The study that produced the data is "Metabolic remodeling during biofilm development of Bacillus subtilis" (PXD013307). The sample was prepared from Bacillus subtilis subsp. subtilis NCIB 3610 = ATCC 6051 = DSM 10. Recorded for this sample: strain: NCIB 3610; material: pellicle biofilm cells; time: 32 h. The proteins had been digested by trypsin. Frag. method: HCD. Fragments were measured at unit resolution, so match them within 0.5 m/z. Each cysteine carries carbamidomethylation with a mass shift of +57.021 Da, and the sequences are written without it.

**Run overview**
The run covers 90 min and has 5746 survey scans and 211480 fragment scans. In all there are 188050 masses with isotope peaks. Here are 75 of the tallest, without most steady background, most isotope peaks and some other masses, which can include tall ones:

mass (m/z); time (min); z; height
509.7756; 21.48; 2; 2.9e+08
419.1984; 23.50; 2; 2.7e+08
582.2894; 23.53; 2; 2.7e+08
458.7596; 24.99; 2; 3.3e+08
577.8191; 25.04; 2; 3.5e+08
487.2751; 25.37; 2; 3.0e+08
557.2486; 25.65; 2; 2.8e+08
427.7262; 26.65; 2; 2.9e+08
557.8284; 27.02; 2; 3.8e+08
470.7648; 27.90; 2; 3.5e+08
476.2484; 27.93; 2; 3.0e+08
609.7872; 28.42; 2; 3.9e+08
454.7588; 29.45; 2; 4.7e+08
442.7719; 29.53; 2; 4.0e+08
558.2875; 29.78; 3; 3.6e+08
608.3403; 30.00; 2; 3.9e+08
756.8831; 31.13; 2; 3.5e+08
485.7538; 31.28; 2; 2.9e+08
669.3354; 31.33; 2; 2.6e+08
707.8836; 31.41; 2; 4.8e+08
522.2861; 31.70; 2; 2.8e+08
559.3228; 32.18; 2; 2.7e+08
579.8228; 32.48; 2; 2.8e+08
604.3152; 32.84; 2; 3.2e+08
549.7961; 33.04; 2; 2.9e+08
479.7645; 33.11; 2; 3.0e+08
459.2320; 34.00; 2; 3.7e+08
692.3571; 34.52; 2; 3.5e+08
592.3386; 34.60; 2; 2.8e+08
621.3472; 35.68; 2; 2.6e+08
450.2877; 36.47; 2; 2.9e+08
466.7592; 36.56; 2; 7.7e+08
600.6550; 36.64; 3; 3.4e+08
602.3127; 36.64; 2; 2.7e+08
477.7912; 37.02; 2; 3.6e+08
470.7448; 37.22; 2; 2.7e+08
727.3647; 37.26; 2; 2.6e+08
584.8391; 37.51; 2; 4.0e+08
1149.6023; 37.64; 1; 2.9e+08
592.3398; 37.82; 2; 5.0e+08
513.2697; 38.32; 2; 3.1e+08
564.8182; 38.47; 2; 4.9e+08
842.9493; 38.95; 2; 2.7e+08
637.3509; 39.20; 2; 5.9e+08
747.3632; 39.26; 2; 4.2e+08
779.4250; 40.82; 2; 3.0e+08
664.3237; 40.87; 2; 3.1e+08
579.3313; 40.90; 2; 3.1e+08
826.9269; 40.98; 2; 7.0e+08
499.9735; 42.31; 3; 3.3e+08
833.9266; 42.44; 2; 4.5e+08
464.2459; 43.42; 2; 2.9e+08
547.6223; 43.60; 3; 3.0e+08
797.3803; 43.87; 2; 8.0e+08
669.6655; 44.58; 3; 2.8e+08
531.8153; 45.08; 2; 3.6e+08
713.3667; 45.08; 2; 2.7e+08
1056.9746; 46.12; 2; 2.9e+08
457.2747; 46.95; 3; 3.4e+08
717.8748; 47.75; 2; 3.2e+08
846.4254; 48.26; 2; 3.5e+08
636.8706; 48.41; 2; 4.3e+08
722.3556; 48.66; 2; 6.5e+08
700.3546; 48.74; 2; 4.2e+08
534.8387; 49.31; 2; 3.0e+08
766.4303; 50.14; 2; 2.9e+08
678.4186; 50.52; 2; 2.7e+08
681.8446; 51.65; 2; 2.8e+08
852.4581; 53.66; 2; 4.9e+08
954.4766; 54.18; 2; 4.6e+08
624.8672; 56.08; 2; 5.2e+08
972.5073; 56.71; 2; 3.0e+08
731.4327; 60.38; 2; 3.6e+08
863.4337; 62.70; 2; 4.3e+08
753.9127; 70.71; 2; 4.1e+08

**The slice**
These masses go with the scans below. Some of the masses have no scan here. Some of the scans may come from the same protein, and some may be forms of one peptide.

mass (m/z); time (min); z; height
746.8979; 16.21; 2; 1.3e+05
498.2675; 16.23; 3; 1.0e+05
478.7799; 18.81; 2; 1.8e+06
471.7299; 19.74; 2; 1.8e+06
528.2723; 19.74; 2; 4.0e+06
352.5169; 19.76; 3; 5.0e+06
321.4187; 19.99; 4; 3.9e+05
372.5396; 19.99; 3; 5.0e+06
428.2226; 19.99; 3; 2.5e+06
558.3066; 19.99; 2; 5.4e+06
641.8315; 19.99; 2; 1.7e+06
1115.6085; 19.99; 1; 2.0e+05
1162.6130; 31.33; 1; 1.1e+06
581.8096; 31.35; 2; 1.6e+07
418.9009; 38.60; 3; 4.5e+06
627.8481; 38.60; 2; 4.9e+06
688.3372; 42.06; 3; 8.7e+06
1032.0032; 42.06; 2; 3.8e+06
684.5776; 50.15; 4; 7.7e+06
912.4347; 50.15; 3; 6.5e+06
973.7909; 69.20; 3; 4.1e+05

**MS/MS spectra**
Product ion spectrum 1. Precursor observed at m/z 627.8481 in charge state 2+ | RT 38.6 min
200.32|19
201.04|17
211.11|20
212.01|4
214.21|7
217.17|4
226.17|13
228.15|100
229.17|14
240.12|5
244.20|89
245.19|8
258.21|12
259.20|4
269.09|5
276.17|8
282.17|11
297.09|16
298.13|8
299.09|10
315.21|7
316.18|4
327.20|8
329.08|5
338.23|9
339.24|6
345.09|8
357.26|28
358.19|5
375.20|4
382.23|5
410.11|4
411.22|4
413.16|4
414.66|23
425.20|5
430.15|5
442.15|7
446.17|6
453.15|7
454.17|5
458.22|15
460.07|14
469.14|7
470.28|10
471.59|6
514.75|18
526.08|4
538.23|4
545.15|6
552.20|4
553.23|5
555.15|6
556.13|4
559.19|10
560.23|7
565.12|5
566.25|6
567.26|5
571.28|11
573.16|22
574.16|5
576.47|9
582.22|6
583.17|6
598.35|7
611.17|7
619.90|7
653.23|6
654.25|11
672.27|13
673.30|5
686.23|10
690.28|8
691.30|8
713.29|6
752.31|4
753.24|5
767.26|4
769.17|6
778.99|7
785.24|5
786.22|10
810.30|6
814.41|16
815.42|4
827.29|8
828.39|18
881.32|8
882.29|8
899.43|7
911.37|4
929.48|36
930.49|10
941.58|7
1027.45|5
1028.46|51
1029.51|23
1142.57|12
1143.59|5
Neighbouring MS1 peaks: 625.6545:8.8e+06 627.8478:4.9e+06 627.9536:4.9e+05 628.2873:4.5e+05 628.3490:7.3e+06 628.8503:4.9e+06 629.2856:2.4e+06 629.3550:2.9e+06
Suggested sequence: NISIHMLAVEK
Confidence in the match: 0.99
Source protein: Putative dipeptidase YkvY (ykvY, O31689)
Assignments: [(228.15, "b(2)"), (357.26, "y(3)-H2O"), (211.11, "b(2)-NH3"), (200.32, "a(2)"), (297.09, "b(3)-H2O"), (258.21, "y(2)-H2O"), (559.19, "y(5)"), (827.29, "y(7)"), (276.17, "y(2)"), (690.28, "y(6)"), (315.21, "b(3)"), (446.17, "y(4)"), (1027.45, "y(9)"), (375.20, "y(3)"), (411.22, "b(4)-NH3"), (410.11, "b(4)-H2O")]

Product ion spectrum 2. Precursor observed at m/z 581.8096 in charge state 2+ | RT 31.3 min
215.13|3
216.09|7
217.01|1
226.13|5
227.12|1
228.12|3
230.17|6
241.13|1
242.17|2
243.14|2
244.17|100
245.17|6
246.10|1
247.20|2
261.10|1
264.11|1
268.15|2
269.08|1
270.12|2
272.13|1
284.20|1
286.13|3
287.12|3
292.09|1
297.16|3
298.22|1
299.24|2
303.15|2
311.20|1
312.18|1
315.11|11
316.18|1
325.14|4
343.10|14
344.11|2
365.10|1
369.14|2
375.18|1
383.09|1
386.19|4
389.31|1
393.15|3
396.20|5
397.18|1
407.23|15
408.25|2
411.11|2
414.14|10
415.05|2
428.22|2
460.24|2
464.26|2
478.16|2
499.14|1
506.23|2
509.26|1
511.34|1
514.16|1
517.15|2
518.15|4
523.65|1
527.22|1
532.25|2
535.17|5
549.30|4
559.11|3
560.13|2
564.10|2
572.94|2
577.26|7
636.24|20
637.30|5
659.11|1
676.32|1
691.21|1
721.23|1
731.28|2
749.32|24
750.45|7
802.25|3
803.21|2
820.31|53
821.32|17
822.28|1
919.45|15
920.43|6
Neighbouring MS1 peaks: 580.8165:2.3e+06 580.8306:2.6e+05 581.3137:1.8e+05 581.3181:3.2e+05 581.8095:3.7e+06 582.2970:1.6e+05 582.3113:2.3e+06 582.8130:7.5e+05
Suggested sequence: DGAVALTQYPK
Confidence in the match: 0.99
Source protein: Putative dipeptidase YkvY (ykvY, O31689)
Assignments: [(244.17, "y(2) or b(3)"), (820.31, "y(7)"), (749.32, "y(6)"), (636.24, "y(5)"), (821.32, "y(7) M+1"), (407.23, "y(3)"), (919.45, "y(8) or b(9)"), (343.10, "b(4)"), (315.11, "a(4)"), (414.14, "b(5)"), (216.09, "a(3)"), (750.45, "y(6) M+1"), (396.20, "b(5)-H2O"), (535.17, "y(4)"), (637.30, "y(5) M+1"), (386.19, "a(5)"), (325.14, "b(4)-H2O"), (518.15, "y(4)-NH3"), (572.94, "parent-H2O^2+"), (731.28, "y(6)-H2O"), (408.25, "y(3) M+1"), (415.05, "b(5) M+1"), (397.18, "b(5)-H2O M+1")]

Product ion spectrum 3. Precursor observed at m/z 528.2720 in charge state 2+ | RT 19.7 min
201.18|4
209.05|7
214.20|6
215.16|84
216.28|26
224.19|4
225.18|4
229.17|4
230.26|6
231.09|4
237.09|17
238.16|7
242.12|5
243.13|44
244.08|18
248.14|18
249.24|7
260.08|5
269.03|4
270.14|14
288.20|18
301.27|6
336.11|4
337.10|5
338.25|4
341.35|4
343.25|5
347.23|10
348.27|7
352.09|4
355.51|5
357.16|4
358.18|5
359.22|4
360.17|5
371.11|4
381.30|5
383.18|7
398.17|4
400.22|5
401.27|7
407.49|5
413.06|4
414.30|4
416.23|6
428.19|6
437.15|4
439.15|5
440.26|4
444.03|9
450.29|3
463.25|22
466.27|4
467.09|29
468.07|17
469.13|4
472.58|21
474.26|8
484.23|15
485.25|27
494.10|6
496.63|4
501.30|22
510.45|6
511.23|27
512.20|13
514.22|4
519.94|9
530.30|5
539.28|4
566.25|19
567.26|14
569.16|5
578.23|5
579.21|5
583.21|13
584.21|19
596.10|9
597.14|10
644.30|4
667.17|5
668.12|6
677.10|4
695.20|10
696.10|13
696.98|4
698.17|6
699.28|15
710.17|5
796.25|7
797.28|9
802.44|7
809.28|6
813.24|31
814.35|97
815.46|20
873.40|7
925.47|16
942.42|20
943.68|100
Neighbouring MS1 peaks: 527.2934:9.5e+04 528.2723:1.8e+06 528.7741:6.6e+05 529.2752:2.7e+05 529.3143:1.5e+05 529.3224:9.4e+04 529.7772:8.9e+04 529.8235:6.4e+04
Suggested sequence: IEDDVHVTK
Confidence in the match: 0.99
Source protein: Putative dipeptidase YkvY (ykvY, O31689)
Assignments: [(215.16, "a(2)"), (243.13, "b(2)"), (813.24, "y(7)"), (942.42, "y(8)"), (248.14, "y(2)"), (484.23, "y(4)"), (583.21, "y(5)"), (347.23, "y(3)"), (358.18, "b(3)"), (225.18, "b(2)-H2O"), (466.27, "y(4)-H2O")]

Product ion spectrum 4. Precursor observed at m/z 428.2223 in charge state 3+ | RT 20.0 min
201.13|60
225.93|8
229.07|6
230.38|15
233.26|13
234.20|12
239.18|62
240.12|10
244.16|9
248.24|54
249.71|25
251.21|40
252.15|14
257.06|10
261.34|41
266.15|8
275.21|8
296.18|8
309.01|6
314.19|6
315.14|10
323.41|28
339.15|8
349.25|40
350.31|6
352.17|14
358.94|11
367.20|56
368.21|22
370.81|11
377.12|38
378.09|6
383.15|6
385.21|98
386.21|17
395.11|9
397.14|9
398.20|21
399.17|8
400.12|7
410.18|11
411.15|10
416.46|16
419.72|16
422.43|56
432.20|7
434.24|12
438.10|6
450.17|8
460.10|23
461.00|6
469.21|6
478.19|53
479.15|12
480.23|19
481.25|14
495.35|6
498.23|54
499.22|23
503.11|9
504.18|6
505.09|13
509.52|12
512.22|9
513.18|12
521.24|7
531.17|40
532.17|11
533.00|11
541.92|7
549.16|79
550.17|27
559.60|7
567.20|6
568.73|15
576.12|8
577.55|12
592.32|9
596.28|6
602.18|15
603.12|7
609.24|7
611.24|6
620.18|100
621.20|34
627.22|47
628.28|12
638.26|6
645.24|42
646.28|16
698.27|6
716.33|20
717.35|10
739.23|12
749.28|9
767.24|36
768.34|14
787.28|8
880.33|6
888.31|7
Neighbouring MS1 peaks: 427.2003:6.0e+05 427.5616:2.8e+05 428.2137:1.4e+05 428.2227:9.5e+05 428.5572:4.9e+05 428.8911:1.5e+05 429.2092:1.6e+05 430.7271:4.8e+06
Suggested sequence: EAGHTAAFIHTK
Confidence in the match: 0.99
Source protein: Putative dipeptidase YkvY (ykvY, O31689)
Assignments: [(385.21, "y(3)"), (201.13, "b(2)"), (422.43, "parent-H2O^3+"), (248.24, "y(2)"), (498.23, "y(4)"), (478.19, "b(5)-H2O"), (645.24, "y(5)"), (377.12, "b(4)-H2O"), (499.22, "y(4) M+1"), (716.33, "y(6)"), (386.21, "y(3) M+1"), (646.28, "y(5) M+1"), (577.55, "y(11)^2+"), (513.18, "y(9)^2+"), (479.15, "b(5)-H2O M+1"), (358.94, "y(6)^2+"), (717.35, "y(6) M+1"), (395.11, "b(4)"), (541.92, "y(10)^2+"), (638.26, "b(7)"), (378.09, "b(4)-H2O M+1"), (567.20, "b(6)")]

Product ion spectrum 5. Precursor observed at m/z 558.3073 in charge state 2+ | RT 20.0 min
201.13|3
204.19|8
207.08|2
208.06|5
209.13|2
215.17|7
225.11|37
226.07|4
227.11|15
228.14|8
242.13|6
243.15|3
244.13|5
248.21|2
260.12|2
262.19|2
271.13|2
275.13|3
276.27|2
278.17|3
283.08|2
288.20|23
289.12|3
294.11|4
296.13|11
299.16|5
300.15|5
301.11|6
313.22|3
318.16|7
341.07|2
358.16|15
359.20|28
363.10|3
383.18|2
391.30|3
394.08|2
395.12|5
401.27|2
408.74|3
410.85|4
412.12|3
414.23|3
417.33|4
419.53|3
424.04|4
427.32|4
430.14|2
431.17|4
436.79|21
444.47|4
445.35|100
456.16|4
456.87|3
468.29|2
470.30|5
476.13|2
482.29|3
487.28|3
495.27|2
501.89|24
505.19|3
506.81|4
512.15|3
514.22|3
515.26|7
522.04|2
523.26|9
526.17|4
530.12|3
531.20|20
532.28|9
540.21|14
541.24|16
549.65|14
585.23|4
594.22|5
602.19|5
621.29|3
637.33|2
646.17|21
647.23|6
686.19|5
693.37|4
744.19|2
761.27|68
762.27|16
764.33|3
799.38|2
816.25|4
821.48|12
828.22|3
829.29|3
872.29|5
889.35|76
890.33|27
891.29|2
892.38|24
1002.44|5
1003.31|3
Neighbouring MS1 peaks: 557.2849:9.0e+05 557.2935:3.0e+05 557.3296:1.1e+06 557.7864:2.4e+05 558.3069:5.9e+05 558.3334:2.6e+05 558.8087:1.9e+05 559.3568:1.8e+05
Suggested sequence: LIKDDNEIR
Confidence in the match: 0.99
Source protein: Putative dipeptidase YkvY (ykvY, O31689)
Assignments: [(445.35, "y(7)^2+"), (889.35, "y(7)"), (761.27, "y(6)"), (890.33, "y(7) M+1"), (501.89, "y(8)^2+"), (288.20, "y(2)"), (646.17, "y(5)"), (531.20, "y(4)"), (762.27, "y(6) M+1"), (227.11, "b(2)"), (532.28, "y(4) M+1"), (647.23, "y(5) M+1"), (1002.44, "y(8)"), (470.30, "b(4)"), (585.23, "b(5)"), (1003.31, "y(8) M+1"), (514.22, "y(4)-NH3"), (271.13, "y(2)-NH3")]

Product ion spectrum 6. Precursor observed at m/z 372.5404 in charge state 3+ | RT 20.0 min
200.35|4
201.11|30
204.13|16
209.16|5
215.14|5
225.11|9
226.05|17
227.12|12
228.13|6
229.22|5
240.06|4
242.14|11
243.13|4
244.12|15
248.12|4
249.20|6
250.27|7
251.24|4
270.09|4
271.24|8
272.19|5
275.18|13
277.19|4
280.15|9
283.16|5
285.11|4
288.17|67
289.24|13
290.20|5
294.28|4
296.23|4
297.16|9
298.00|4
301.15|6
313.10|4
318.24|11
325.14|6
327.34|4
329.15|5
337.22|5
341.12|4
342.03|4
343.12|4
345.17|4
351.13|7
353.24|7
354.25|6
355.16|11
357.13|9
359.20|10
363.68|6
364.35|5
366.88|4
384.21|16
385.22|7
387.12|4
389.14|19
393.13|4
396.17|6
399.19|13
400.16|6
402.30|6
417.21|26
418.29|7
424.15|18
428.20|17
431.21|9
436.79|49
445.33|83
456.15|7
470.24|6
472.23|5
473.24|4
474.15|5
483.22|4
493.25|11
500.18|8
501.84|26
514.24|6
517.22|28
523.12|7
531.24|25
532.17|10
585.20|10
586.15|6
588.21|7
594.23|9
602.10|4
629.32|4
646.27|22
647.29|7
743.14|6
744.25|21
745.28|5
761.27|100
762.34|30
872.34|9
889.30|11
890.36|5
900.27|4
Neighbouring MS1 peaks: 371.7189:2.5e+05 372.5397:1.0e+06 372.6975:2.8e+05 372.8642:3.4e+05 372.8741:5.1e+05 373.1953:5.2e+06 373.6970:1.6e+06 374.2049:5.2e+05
The same neutral mass as scan 5, in a different charge state and at about the same time. Recurring here: that scan's b(5), y(2), y(4), y(5), y(6), y(7), y(7)^2+ and y(8)^2+.
Suggested sequence: LIKDDNEIR
Confidence in the match: 0.99
Source protein: Putative dipeptidase YkvY (ykvY, O31689)
Assignments: [(761.27, "y(6)"), (445.33, "y(7)^2+"), (288.17, "y(2)"), (762.34, "y(6) M+1"), (417.21, "y(3)"), (501.84, "y(8)^2+"), (531.24, "y(4)"), (646.27, "y(5)"), (744.25, "y(6)-NH3"), (399.19, "y(3)-H2O"), (889.30, "y(7)"), (355.16, "b(3)"), (585.20, "b(5)"), (532.17, "y(4) M+1"), (872.34, "y(7)-NH3"), (418.29, "y(3) M+1"), (647.29, "y(5) M+1"), (470.24, "b(4)"), (890.36, "y(7) M+1"), (745.28, "y(6)-NH3 M+1"), (337.22, "b(3)-H2O")]

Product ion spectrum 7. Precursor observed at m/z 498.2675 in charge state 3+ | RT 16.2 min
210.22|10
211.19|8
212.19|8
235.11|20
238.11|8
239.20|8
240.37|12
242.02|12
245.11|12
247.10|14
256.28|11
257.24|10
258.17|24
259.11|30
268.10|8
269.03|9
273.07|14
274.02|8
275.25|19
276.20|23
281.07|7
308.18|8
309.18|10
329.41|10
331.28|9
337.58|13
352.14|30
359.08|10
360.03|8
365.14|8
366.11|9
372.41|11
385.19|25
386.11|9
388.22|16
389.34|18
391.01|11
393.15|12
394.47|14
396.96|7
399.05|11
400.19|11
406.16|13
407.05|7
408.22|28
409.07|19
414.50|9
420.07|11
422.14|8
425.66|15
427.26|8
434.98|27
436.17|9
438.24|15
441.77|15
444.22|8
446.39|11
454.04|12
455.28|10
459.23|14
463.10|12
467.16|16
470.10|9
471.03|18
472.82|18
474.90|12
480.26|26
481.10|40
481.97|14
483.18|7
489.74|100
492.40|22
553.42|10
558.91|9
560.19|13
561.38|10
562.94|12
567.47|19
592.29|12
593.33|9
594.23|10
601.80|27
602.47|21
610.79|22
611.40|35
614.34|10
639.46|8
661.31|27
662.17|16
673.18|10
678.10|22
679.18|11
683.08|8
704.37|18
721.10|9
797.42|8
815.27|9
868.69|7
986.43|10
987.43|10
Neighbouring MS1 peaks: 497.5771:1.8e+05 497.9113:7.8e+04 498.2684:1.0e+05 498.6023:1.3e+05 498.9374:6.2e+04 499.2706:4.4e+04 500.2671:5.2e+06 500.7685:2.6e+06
Suggested sequence: SGQPHGNPGTATLKK
Confidence in the match: 0.99
Source protein: Putative dipeptidase YkvY (ykvY, O31689)
Assignments: [(352.14, "b(4)-H2O"), (661.31, "y(6)"), (610.79, "y(12)^2+"), (275.25, "y(2)"), (467.16, "b(10)^2+"), (388.22, "y(3) or b(8)^2+"), (273.07, "b(3)"), (553.42, "b(12)^2+ or y(11)-H2O^2+")]

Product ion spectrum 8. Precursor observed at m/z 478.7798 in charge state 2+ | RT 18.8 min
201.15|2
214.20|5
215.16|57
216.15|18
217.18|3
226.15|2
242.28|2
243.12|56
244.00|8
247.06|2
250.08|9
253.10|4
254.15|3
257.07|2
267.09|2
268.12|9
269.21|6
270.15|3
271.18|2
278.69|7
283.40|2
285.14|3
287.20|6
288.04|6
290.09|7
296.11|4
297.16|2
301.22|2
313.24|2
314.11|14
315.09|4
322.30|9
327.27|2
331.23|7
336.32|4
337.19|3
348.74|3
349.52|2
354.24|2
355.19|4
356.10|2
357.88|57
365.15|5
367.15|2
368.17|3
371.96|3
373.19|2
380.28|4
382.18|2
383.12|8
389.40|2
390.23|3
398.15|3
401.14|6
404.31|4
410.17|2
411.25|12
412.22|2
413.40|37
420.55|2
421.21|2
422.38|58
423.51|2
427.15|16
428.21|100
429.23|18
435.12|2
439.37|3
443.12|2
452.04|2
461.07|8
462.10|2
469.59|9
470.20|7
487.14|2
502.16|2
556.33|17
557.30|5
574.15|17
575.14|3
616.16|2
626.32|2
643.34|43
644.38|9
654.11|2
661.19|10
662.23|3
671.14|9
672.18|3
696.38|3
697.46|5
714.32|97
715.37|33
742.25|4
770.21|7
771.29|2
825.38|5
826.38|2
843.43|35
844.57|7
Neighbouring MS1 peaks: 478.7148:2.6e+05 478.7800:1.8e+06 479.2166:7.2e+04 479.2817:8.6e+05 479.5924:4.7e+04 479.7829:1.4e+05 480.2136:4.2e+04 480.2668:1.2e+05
Suggested sequence: IEASKPGVR
Confidence in the match: 0.99
Source protein: Putative dipeptidase YkvY (ykvY, O31689)
Assignments: [(428.21, "y(4)"), (714.32, "y(7)"), (422.38, "y(8)^2+"), (215.16, "a(2)"), (357.88, "y(7)^2+"), (243.12, "b(2)"), (643.34, "y(6)"), (843.43, "y(8)"), (715.37, "y(7) M+1"), (429.23, "y(4) M+1"), (556.33, "y(5)"), (314.11, "b(3)"), (411.25, "y(4)-NH3"), (469.59, "parent-H2O^2+"), (322.30, "y(6)^2+"), (644.38, "y(6) M+1"), (383.12, "b(4)-H2O"), (331.23, "y(3)"), (844.57, "y(8) M+1"), (401.14, "b(4)"), (557.30, "y(5) M+1"), (825.38, "y(8)-H2O"), (296.11, "b(3)-H2O"), (696.38, "y(7)-H2O"), (412.22, "y(4)-NH3 M+1")]

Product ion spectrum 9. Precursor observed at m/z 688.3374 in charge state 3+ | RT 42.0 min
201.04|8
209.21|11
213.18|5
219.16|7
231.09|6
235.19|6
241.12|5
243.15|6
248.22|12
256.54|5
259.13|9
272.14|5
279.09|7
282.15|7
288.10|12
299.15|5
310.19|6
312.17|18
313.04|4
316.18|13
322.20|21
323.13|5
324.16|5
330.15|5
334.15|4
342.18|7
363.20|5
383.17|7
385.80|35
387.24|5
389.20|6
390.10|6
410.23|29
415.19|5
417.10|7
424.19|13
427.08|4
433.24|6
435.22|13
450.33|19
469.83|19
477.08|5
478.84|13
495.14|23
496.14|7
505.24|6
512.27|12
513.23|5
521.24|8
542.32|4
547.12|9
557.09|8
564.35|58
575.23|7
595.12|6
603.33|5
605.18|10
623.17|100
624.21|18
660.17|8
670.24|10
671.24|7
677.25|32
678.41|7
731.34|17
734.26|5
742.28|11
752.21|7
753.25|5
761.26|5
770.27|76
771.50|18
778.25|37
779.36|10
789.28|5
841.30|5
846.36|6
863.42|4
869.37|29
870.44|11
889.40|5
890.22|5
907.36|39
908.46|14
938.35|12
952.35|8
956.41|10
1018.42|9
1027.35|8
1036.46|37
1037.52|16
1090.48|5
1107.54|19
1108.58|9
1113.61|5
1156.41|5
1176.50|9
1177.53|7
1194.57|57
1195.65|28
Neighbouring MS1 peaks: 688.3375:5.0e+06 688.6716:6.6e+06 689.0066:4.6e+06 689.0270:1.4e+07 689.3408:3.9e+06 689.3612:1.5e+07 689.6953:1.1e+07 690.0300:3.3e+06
Suggested sequence: HATGGAQFVSAEETLNQFR
Confidence in the match: 0.99
Source protein: Putative dipeptidase YkvY (ykvY, O31689)
Assignments: [(623.17, "b(7)"), (770.27, "b(8)"), (564.35, "y(4)"), (1194.57, "y(10)"), (907.36, "y(7)"), (1036.46, "y(8)"), (778.25, "y(6)"), (385.80, "b(8)^2+"), (677.25, "y(5)"), (869.37, "b(9)"), (1195.65, "y(10) M+1"), (495.14, "b(6)"), (322.20, "y(2)"), (1107.54, "y(9)"), (450.33, "y(3)"), (469.83, "b(10)-H2O^2+"), (624.21, "b(7) M+1"), (312.17, "b(7)^2+"), (1037.52, "y(8) M+1"), (908.46, "y(7) M+1"), (435.22, "b(9)^2+"), (424.19, "b(5)"), (478.84, "b(10)^2+"), (248.22, "b(6)^2+"), (938.35, "b(10)-H2O"), (870.44, "b(9) M+1"), (209.21, "b(2)"), (779.36, "y(6) M+1"), (956.41, "b(10)"), (605.18, "b(7)-H2O"), (547.12, "y(4)-NH3"), (1108.58, "y(9) M+1"), (1018.42, "y(8)-H2O"), (1027.35, "b(11)"), (282.15, "a(3)"), (678.41, "y(5) M+1"), (496.14, "b(6) M+1"), (310.19, "b(3)"), (1156.41, "b(12)"), (889.40, "y(7)-H2O")]

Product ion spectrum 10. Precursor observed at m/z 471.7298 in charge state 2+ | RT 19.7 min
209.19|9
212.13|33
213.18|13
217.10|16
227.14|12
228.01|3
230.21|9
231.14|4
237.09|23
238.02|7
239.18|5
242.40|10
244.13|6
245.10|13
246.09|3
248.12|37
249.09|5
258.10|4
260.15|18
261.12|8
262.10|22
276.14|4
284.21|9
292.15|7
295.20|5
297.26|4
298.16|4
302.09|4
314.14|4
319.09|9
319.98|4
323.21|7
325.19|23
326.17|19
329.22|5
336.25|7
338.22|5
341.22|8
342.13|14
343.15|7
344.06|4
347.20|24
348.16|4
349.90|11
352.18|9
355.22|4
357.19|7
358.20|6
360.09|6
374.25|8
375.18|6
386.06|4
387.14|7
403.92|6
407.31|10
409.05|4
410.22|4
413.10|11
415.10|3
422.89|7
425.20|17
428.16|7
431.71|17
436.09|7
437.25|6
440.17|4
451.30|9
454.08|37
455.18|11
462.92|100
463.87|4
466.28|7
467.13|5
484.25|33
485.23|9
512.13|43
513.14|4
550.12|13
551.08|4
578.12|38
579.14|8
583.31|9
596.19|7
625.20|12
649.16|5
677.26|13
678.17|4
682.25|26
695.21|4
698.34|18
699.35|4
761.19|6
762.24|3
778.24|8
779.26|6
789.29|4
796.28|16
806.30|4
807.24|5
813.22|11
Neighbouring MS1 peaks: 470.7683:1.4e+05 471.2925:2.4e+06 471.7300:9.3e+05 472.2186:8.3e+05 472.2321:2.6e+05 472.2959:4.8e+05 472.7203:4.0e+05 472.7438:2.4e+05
Compared with scan 3, the neutral mass is about 113.08 Da lighter. The two peak together, so the shorter may have broken off the longer in the ion source. Shared peaks include scan 3's y(2), y(3), y(4) and y(5). Moved by the same mass: scan 3's b(3) to 245.10 (b(2) here).
Suggested sequence: EDDVHVTK
Confidence in the match: 0.99
Source protein: Putative dipeptidase YkvY (ykvY, O31689)
Assignments: [(462.92, "parent-H2O^2+"), (578.12, "b(5)-H2O"), (248.12, "y(2)"), (484.25, "y(4)"), (347.20, "y(3)"), (698.34, "y(6)"), (796.28, "b(7)"), (217.10, "a(2)"), (342.13, "b(3)-H2O"), (677.26, "b(6)-H2O"), (245.10, "b(2)"), (349.90, "y(6)^2+"), (407.31, "y(7)^2+"), (485.23, "y(4) M+1"), (583.31, "y(5)"), (579.14, "b(5)-H2O M+1"), (778.24, "b(7)-H2O"), (596.19, "b(5)"), (466.28, "y(4)-H2O"), (360.09, "b(3)"), (329.22, "y(3)-H2O"), (695.21, "b(6)"), (699.35, "y(6) M+1"), (678.17, "b(6)-H2O M+1")]

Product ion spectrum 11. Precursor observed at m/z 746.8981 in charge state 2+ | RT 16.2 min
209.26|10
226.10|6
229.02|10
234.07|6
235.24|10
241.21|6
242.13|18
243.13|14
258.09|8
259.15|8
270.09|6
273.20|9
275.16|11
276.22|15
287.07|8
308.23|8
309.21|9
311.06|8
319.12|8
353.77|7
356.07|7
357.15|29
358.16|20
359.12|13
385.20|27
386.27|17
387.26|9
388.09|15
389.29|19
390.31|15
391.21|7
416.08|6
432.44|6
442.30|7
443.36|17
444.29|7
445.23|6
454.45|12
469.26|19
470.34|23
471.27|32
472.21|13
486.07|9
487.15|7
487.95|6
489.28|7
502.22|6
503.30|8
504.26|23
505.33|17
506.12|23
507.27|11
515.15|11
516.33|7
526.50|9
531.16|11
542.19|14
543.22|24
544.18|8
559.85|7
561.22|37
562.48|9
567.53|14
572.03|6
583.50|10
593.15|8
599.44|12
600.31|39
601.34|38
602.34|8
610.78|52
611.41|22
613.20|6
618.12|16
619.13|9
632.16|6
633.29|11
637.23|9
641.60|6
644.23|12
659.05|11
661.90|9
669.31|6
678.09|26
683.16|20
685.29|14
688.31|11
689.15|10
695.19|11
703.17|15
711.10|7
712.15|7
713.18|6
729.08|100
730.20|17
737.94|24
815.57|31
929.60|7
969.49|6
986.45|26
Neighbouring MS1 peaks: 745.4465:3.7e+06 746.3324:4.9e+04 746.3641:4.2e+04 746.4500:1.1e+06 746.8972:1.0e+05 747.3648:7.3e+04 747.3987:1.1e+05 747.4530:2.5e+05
The same neutral mass as scan 7, in a different charge state and at about the same time. Shared peaks include scan 7's b(3), y(2) and y(12)^2+.
Suggested sequence: SGQPHGNPGTATLKK
Confidence in the match: 0.99
Source protein: Putative dipeptidase YkvY (ykvY, O31689)
Assignments: [(610.78, "y(12)^2+"), (471.27, "y(4)-H2O"), (815.57, "y(8)"), (986.45, "y(10)"), (678.09, "b(7)"), (543.22, "y(5)-NH3"), (737.94, "parent-H2O^2+"), (388.09, "y(3)"), (472.21, "y(4)-H2O M+1"), (275.16, "y(2)"), (562.48, "y(11)^2+"), (273.20, "b(3)"), (544.18, "y(5)-NH3 M+1"), (258.09, "y(2)-NH3"), (929.60, "y(9)"), (969.49, "y(10)-NH3")]

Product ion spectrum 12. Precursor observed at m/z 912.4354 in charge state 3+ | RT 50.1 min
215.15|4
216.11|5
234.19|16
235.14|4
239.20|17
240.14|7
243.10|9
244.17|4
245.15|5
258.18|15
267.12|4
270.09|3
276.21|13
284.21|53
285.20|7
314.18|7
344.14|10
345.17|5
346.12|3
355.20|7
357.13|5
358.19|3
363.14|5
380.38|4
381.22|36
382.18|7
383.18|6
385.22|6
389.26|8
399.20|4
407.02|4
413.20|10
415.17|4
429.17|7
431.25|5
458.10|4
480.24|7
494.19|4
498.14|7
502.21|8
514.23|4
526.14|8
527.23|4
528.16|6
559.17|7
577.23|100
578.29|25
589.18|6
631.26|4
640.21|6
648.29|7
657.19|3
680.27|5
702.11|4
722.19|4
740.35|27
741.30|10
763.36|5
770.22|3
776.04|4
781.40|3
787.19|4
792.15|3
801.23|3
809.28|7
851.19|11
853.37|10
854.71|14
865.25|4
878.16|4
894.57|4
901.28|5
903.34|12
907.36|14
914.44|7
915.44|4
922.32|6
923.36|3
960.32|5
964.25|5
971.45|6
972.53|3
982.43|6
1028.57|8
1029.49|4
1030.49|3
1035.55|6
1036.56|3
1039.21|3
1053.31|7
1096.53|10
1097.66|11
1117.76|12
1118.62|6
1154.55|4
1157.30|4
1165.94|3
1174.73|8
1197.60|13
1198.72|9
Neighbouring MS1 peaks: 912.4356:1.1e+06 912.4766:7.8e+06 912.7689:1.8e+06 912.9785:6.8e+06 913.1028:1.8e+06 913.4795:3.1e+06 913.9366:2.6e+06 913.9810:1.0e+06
Suggested sequence: NAGWNHEIIGYADHENPWELIEK
Confidence in the match: 0.99
Source protein: Putative dipeptidase YkvY (ykvY, O31689)
Assignments: [(258.18, "y(2)-H2O"), (854.71, "b(15)^2+"), (907.36, "y(15)^2+"), (276.21, "y(2)"), (1117.76, "b(19)^2+"), (851.19, "y(14)^2+"), (243.10, "b(3)"), (389.26, "y(3)"), (914.44, "y(7)"), (809.28, "b(7)"), (429.17, "b(4)"), (922.32, "b(8)"), (1035.55, "b(9)"), (680.27, "b(6)"), (915.44, "y(7) M+1"), (1036.56, "b(9) M+1"), (923.36, "b(8) M+1")]

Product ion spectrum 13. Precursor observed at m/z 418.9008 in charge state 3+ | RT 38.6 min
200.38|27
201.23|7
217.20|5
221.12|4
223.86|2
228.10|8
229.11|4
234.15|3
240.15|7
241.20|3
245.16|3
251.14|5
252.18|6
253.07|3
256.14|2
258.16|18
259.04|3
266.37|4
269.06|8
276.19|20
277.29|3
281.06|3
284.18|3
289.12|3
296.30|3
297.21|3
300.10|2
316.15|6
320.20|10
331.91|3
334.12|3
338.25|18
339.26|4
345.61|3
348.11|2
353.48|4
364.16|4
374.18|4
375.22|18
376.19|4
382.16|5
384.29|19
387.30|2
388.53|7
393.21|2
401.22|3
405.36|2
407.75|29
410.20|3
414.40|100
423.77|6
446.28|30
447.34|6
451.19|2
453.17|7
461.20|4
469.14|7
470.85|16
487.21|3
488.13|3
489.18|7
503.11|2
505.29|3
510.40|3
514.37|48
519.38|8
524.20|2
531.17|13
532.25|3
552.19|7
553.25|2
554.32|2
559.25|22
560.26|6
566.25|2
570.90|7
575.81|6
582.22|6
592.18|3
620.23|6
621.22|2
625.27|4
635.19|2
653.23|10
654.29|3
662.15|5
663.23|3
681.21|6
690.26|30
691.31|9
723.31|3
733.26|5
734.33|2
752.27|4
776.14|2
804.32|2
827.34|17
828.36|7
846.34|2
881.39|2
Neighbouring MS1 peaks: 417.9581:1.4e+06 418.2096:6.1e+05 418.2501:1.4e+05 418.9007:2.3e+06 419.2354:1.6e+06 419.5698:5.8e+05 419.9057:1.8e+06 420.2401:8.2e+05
The same neutral mass as scan 1, at another charge and at about the same time. The peaks in common include scan 1's b(2), y(2), y(3), y(4), y(5), y(6) and y(7).
Suggested sequence: NISIHMLAVEK
Confidence in the match: 0.99
Source protein: Putative dipeptidase YkvY (ykvY, O31689)
Assignments: [(414.40, "y(7)^2+"), (514.37, "y(9)^2+"), (446.28, "y(4)"), (690.26, "y(6)"), (559.25, "y(5)"), (276.19, "y(2)"), (375.22, "y(3)"), (258.16, "y(2)-H2O"), (827.34, "y(7)"), (470.85, "y(8)^2+"), (691.31, "y(6) M+1"), (228.10, "b(2)"), (828.36, "y(7) M+1"), (447.34, "y(4) M+1"), (560.26, "y(5) M+1"), (376.19, "y(3) M+1")]

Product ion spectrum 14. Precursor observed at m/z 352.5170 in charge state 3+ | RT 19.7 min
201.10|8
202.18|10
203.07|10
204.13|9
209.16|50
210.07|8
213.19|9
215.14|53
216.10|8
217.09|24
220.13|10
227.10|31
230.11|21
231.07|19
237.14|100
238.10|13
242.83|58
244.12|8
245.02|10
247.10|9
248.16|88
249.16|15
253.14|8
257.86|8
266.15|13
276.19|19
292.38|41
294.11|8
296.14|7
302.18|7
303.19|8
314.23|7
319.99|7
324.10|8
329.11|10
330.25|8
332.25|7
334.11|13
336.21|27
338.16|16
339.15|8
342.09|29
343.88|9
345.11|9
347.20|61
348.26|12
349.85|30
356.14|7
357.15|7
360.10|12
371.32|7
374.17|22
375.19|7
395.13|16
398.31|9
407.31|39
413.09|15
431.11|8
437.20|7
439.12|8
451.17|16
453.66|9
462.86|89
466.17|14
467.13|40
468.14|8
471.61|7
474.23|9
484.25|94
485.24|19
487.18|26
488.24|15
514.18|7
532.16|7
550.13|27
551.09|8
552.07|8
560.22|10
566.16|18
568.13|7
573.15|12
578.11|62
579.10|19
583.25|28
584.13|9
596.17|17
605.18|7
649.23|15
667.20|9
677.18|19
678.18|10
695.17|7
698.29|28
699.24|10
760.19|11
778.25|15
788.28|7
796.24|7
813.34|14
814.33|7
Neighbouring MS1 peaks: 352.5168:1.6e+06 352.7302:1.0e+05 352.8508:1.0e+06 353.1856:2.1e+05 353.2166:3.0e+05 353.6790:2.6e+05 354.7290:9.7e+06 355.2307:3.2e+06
Same neutral mass as scan 3, in a different charge state and at about the same time. Recurring here: that scan's y(2), y(3), y(4), y(5) and y(7).
Suggested sequence: IEDDVHVTK
Confidence in the match: 0.99
Source protein: Putative dipeptidase YkvY (ykvY, O31689)
Assignments: [(237.14, "b(4)^2+"), (484.25, "y(4)"), (248.16, "y(2)"), (347.20, "y(3)"), (242.83, "y(4)^2+"), (215.14, "a(2)"), (292.38, "y(5)^2+"), (407.31, "y(7)^2+"), (349.85, "y(6)^2+"), (583.25, "y(5)"), (698.29, "y(6)"), (230.11, "y(2)-H2O"), (485.24, "y(4) M+1"), (813.34, "y(7)"), (329.11, "y(3)-H2O"), (699.24, "y(6) M+1"), (584.13, "y(5) M+1"), (814.33, "y(7) M+1"), (471.61, "y(8)^2+")]

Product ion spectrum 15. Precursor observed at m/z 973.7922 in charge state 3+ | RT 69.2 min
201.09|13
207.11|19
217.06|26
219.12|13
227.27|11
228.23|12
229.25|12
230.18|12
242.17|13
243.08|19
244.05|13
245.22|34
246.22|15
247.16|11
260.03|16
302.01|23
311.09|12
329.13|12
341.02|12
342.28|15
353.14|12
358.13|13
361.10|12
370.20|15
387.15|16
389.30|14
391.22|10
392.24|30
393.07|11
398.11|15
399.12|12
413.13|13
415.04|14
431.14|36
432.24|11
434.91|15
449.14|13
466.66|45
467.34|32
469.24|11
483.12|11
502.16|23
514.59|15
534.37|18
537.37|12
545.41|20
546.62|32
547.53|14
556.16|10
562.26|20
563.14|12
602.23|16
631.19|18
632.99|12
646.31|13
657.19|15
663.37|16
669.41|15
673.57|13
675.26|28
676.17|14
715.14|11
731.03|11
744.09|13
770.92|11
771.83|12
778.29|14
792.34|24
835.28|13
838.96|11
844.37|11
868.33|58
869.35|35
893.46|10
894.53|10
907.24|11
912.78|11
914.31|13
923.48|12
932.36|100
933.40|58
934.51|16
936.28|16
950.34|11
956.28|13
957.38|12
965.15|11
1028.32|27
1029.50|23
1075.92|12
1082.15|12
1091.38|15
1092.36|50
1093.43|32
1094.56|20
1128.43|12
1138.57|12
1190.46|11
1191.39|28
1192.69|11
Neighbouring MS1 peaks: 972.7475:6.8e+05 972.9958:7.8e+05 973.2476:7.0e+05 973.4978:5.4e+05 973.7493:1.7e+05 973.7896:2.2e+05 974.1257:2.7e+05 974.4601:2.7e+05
Suggested sequence: LMGLFIFQEEEPFFVCPGM[Oxidation]EAGQAR
Confidence in the match: 0.99
Source protein: Putative dipeptidase YkvY (ykvY, O31689)
Assignments: [(932.36, "y(9)"), (933.40, "y(9) M+1"), (1092.36, "y(10)"), (466.66, "y(9)^2+"), (431.14, "y(4)"), (245.22, "b(2)"), (546.62, "y(10)^2+"), (1093.43, "y(10) M+1"), (1191.39, "y(11)"), (675.26, "b(6)"), (217.06, "a(2)"), (502.16, "y(5)"), (302.01, "b(3)"), (562.26, "b(5)"), (631.19, "y(6)"), (778.29, "y(7)"), (676.17, "b(6) M+1"), (835.28, "y(8)"), (413.13, "y(4)-H2O"), (914.31, "y(9)-H2O or b(15)^2+"), (432.24, "y(4) M+1"), (1190.46, "b(10)-H2O"), (950.34, "b(8)")]

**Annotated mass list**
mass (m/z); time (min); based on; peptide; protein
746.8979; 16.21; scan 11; SGQPHGNPGTATLKK; ykvY
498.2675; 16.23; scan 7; SGQPHGNPGTATLKK; ykvY
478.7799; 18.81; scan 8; IEASKPGVR; ykvY
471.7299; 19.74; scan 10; EDDVHVTK; ykvY
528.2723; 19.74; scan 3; IEDDVHVTK; ykvY
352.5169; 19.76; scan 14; IEDDVHVTK; ykvY
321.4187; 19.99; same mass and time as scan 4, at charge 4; EAGHTAAFIHTK; ykvY
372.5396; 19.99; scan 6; LIKDDNEIR; ykvY
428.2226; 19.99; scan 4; EAGHTAAFIHTK; ykvY
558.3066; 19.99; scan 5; LIKDDNEIR; ykvY
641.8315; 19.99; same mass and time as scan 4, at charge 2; EAGHTAAFIHTK; ykvY
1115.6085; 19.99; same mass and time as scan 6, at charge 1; LIKDDNEIR; ykvY
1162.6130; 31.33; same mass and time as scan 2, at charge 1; DGAVALTQYPK; ykvY
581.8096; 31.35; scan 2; DGAVALTQYPK; ykvY
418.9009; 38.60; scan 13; NISIHMLAVEK; ykvY
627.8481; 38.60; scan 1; NISIHMLAVEK; ykvY
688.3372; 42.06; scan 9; HATGGAQFVSAEETLNQFR; ykvY
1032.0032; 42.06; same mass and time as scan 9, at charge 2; HATGGAQFVSAEETLNQFR; ykvY
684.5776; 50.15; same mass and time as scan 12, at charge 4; NAGWNHEIIGYADHENPWELIEK; ykvY
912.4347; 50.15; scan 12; NAGWNHEIIGYADHENPWELIEK; ykvY
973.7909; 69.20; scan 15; LMGLFIFQEEEPFFVCPGM[Oxidation]EAGQAR; ykvY

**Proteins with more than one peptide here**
- Scans 1, 2, 3, 4, 5, 6, 7, 8, 9, 10, 11, 12, 13, 14 and 15: 11 peptides of Putative dipeptidase YkvY (ykvY, O31689). These scans cover residues 13-24, 41-88, 94-104, 117-144, 201-215, 262-270 and 339-358 of its 363 residues.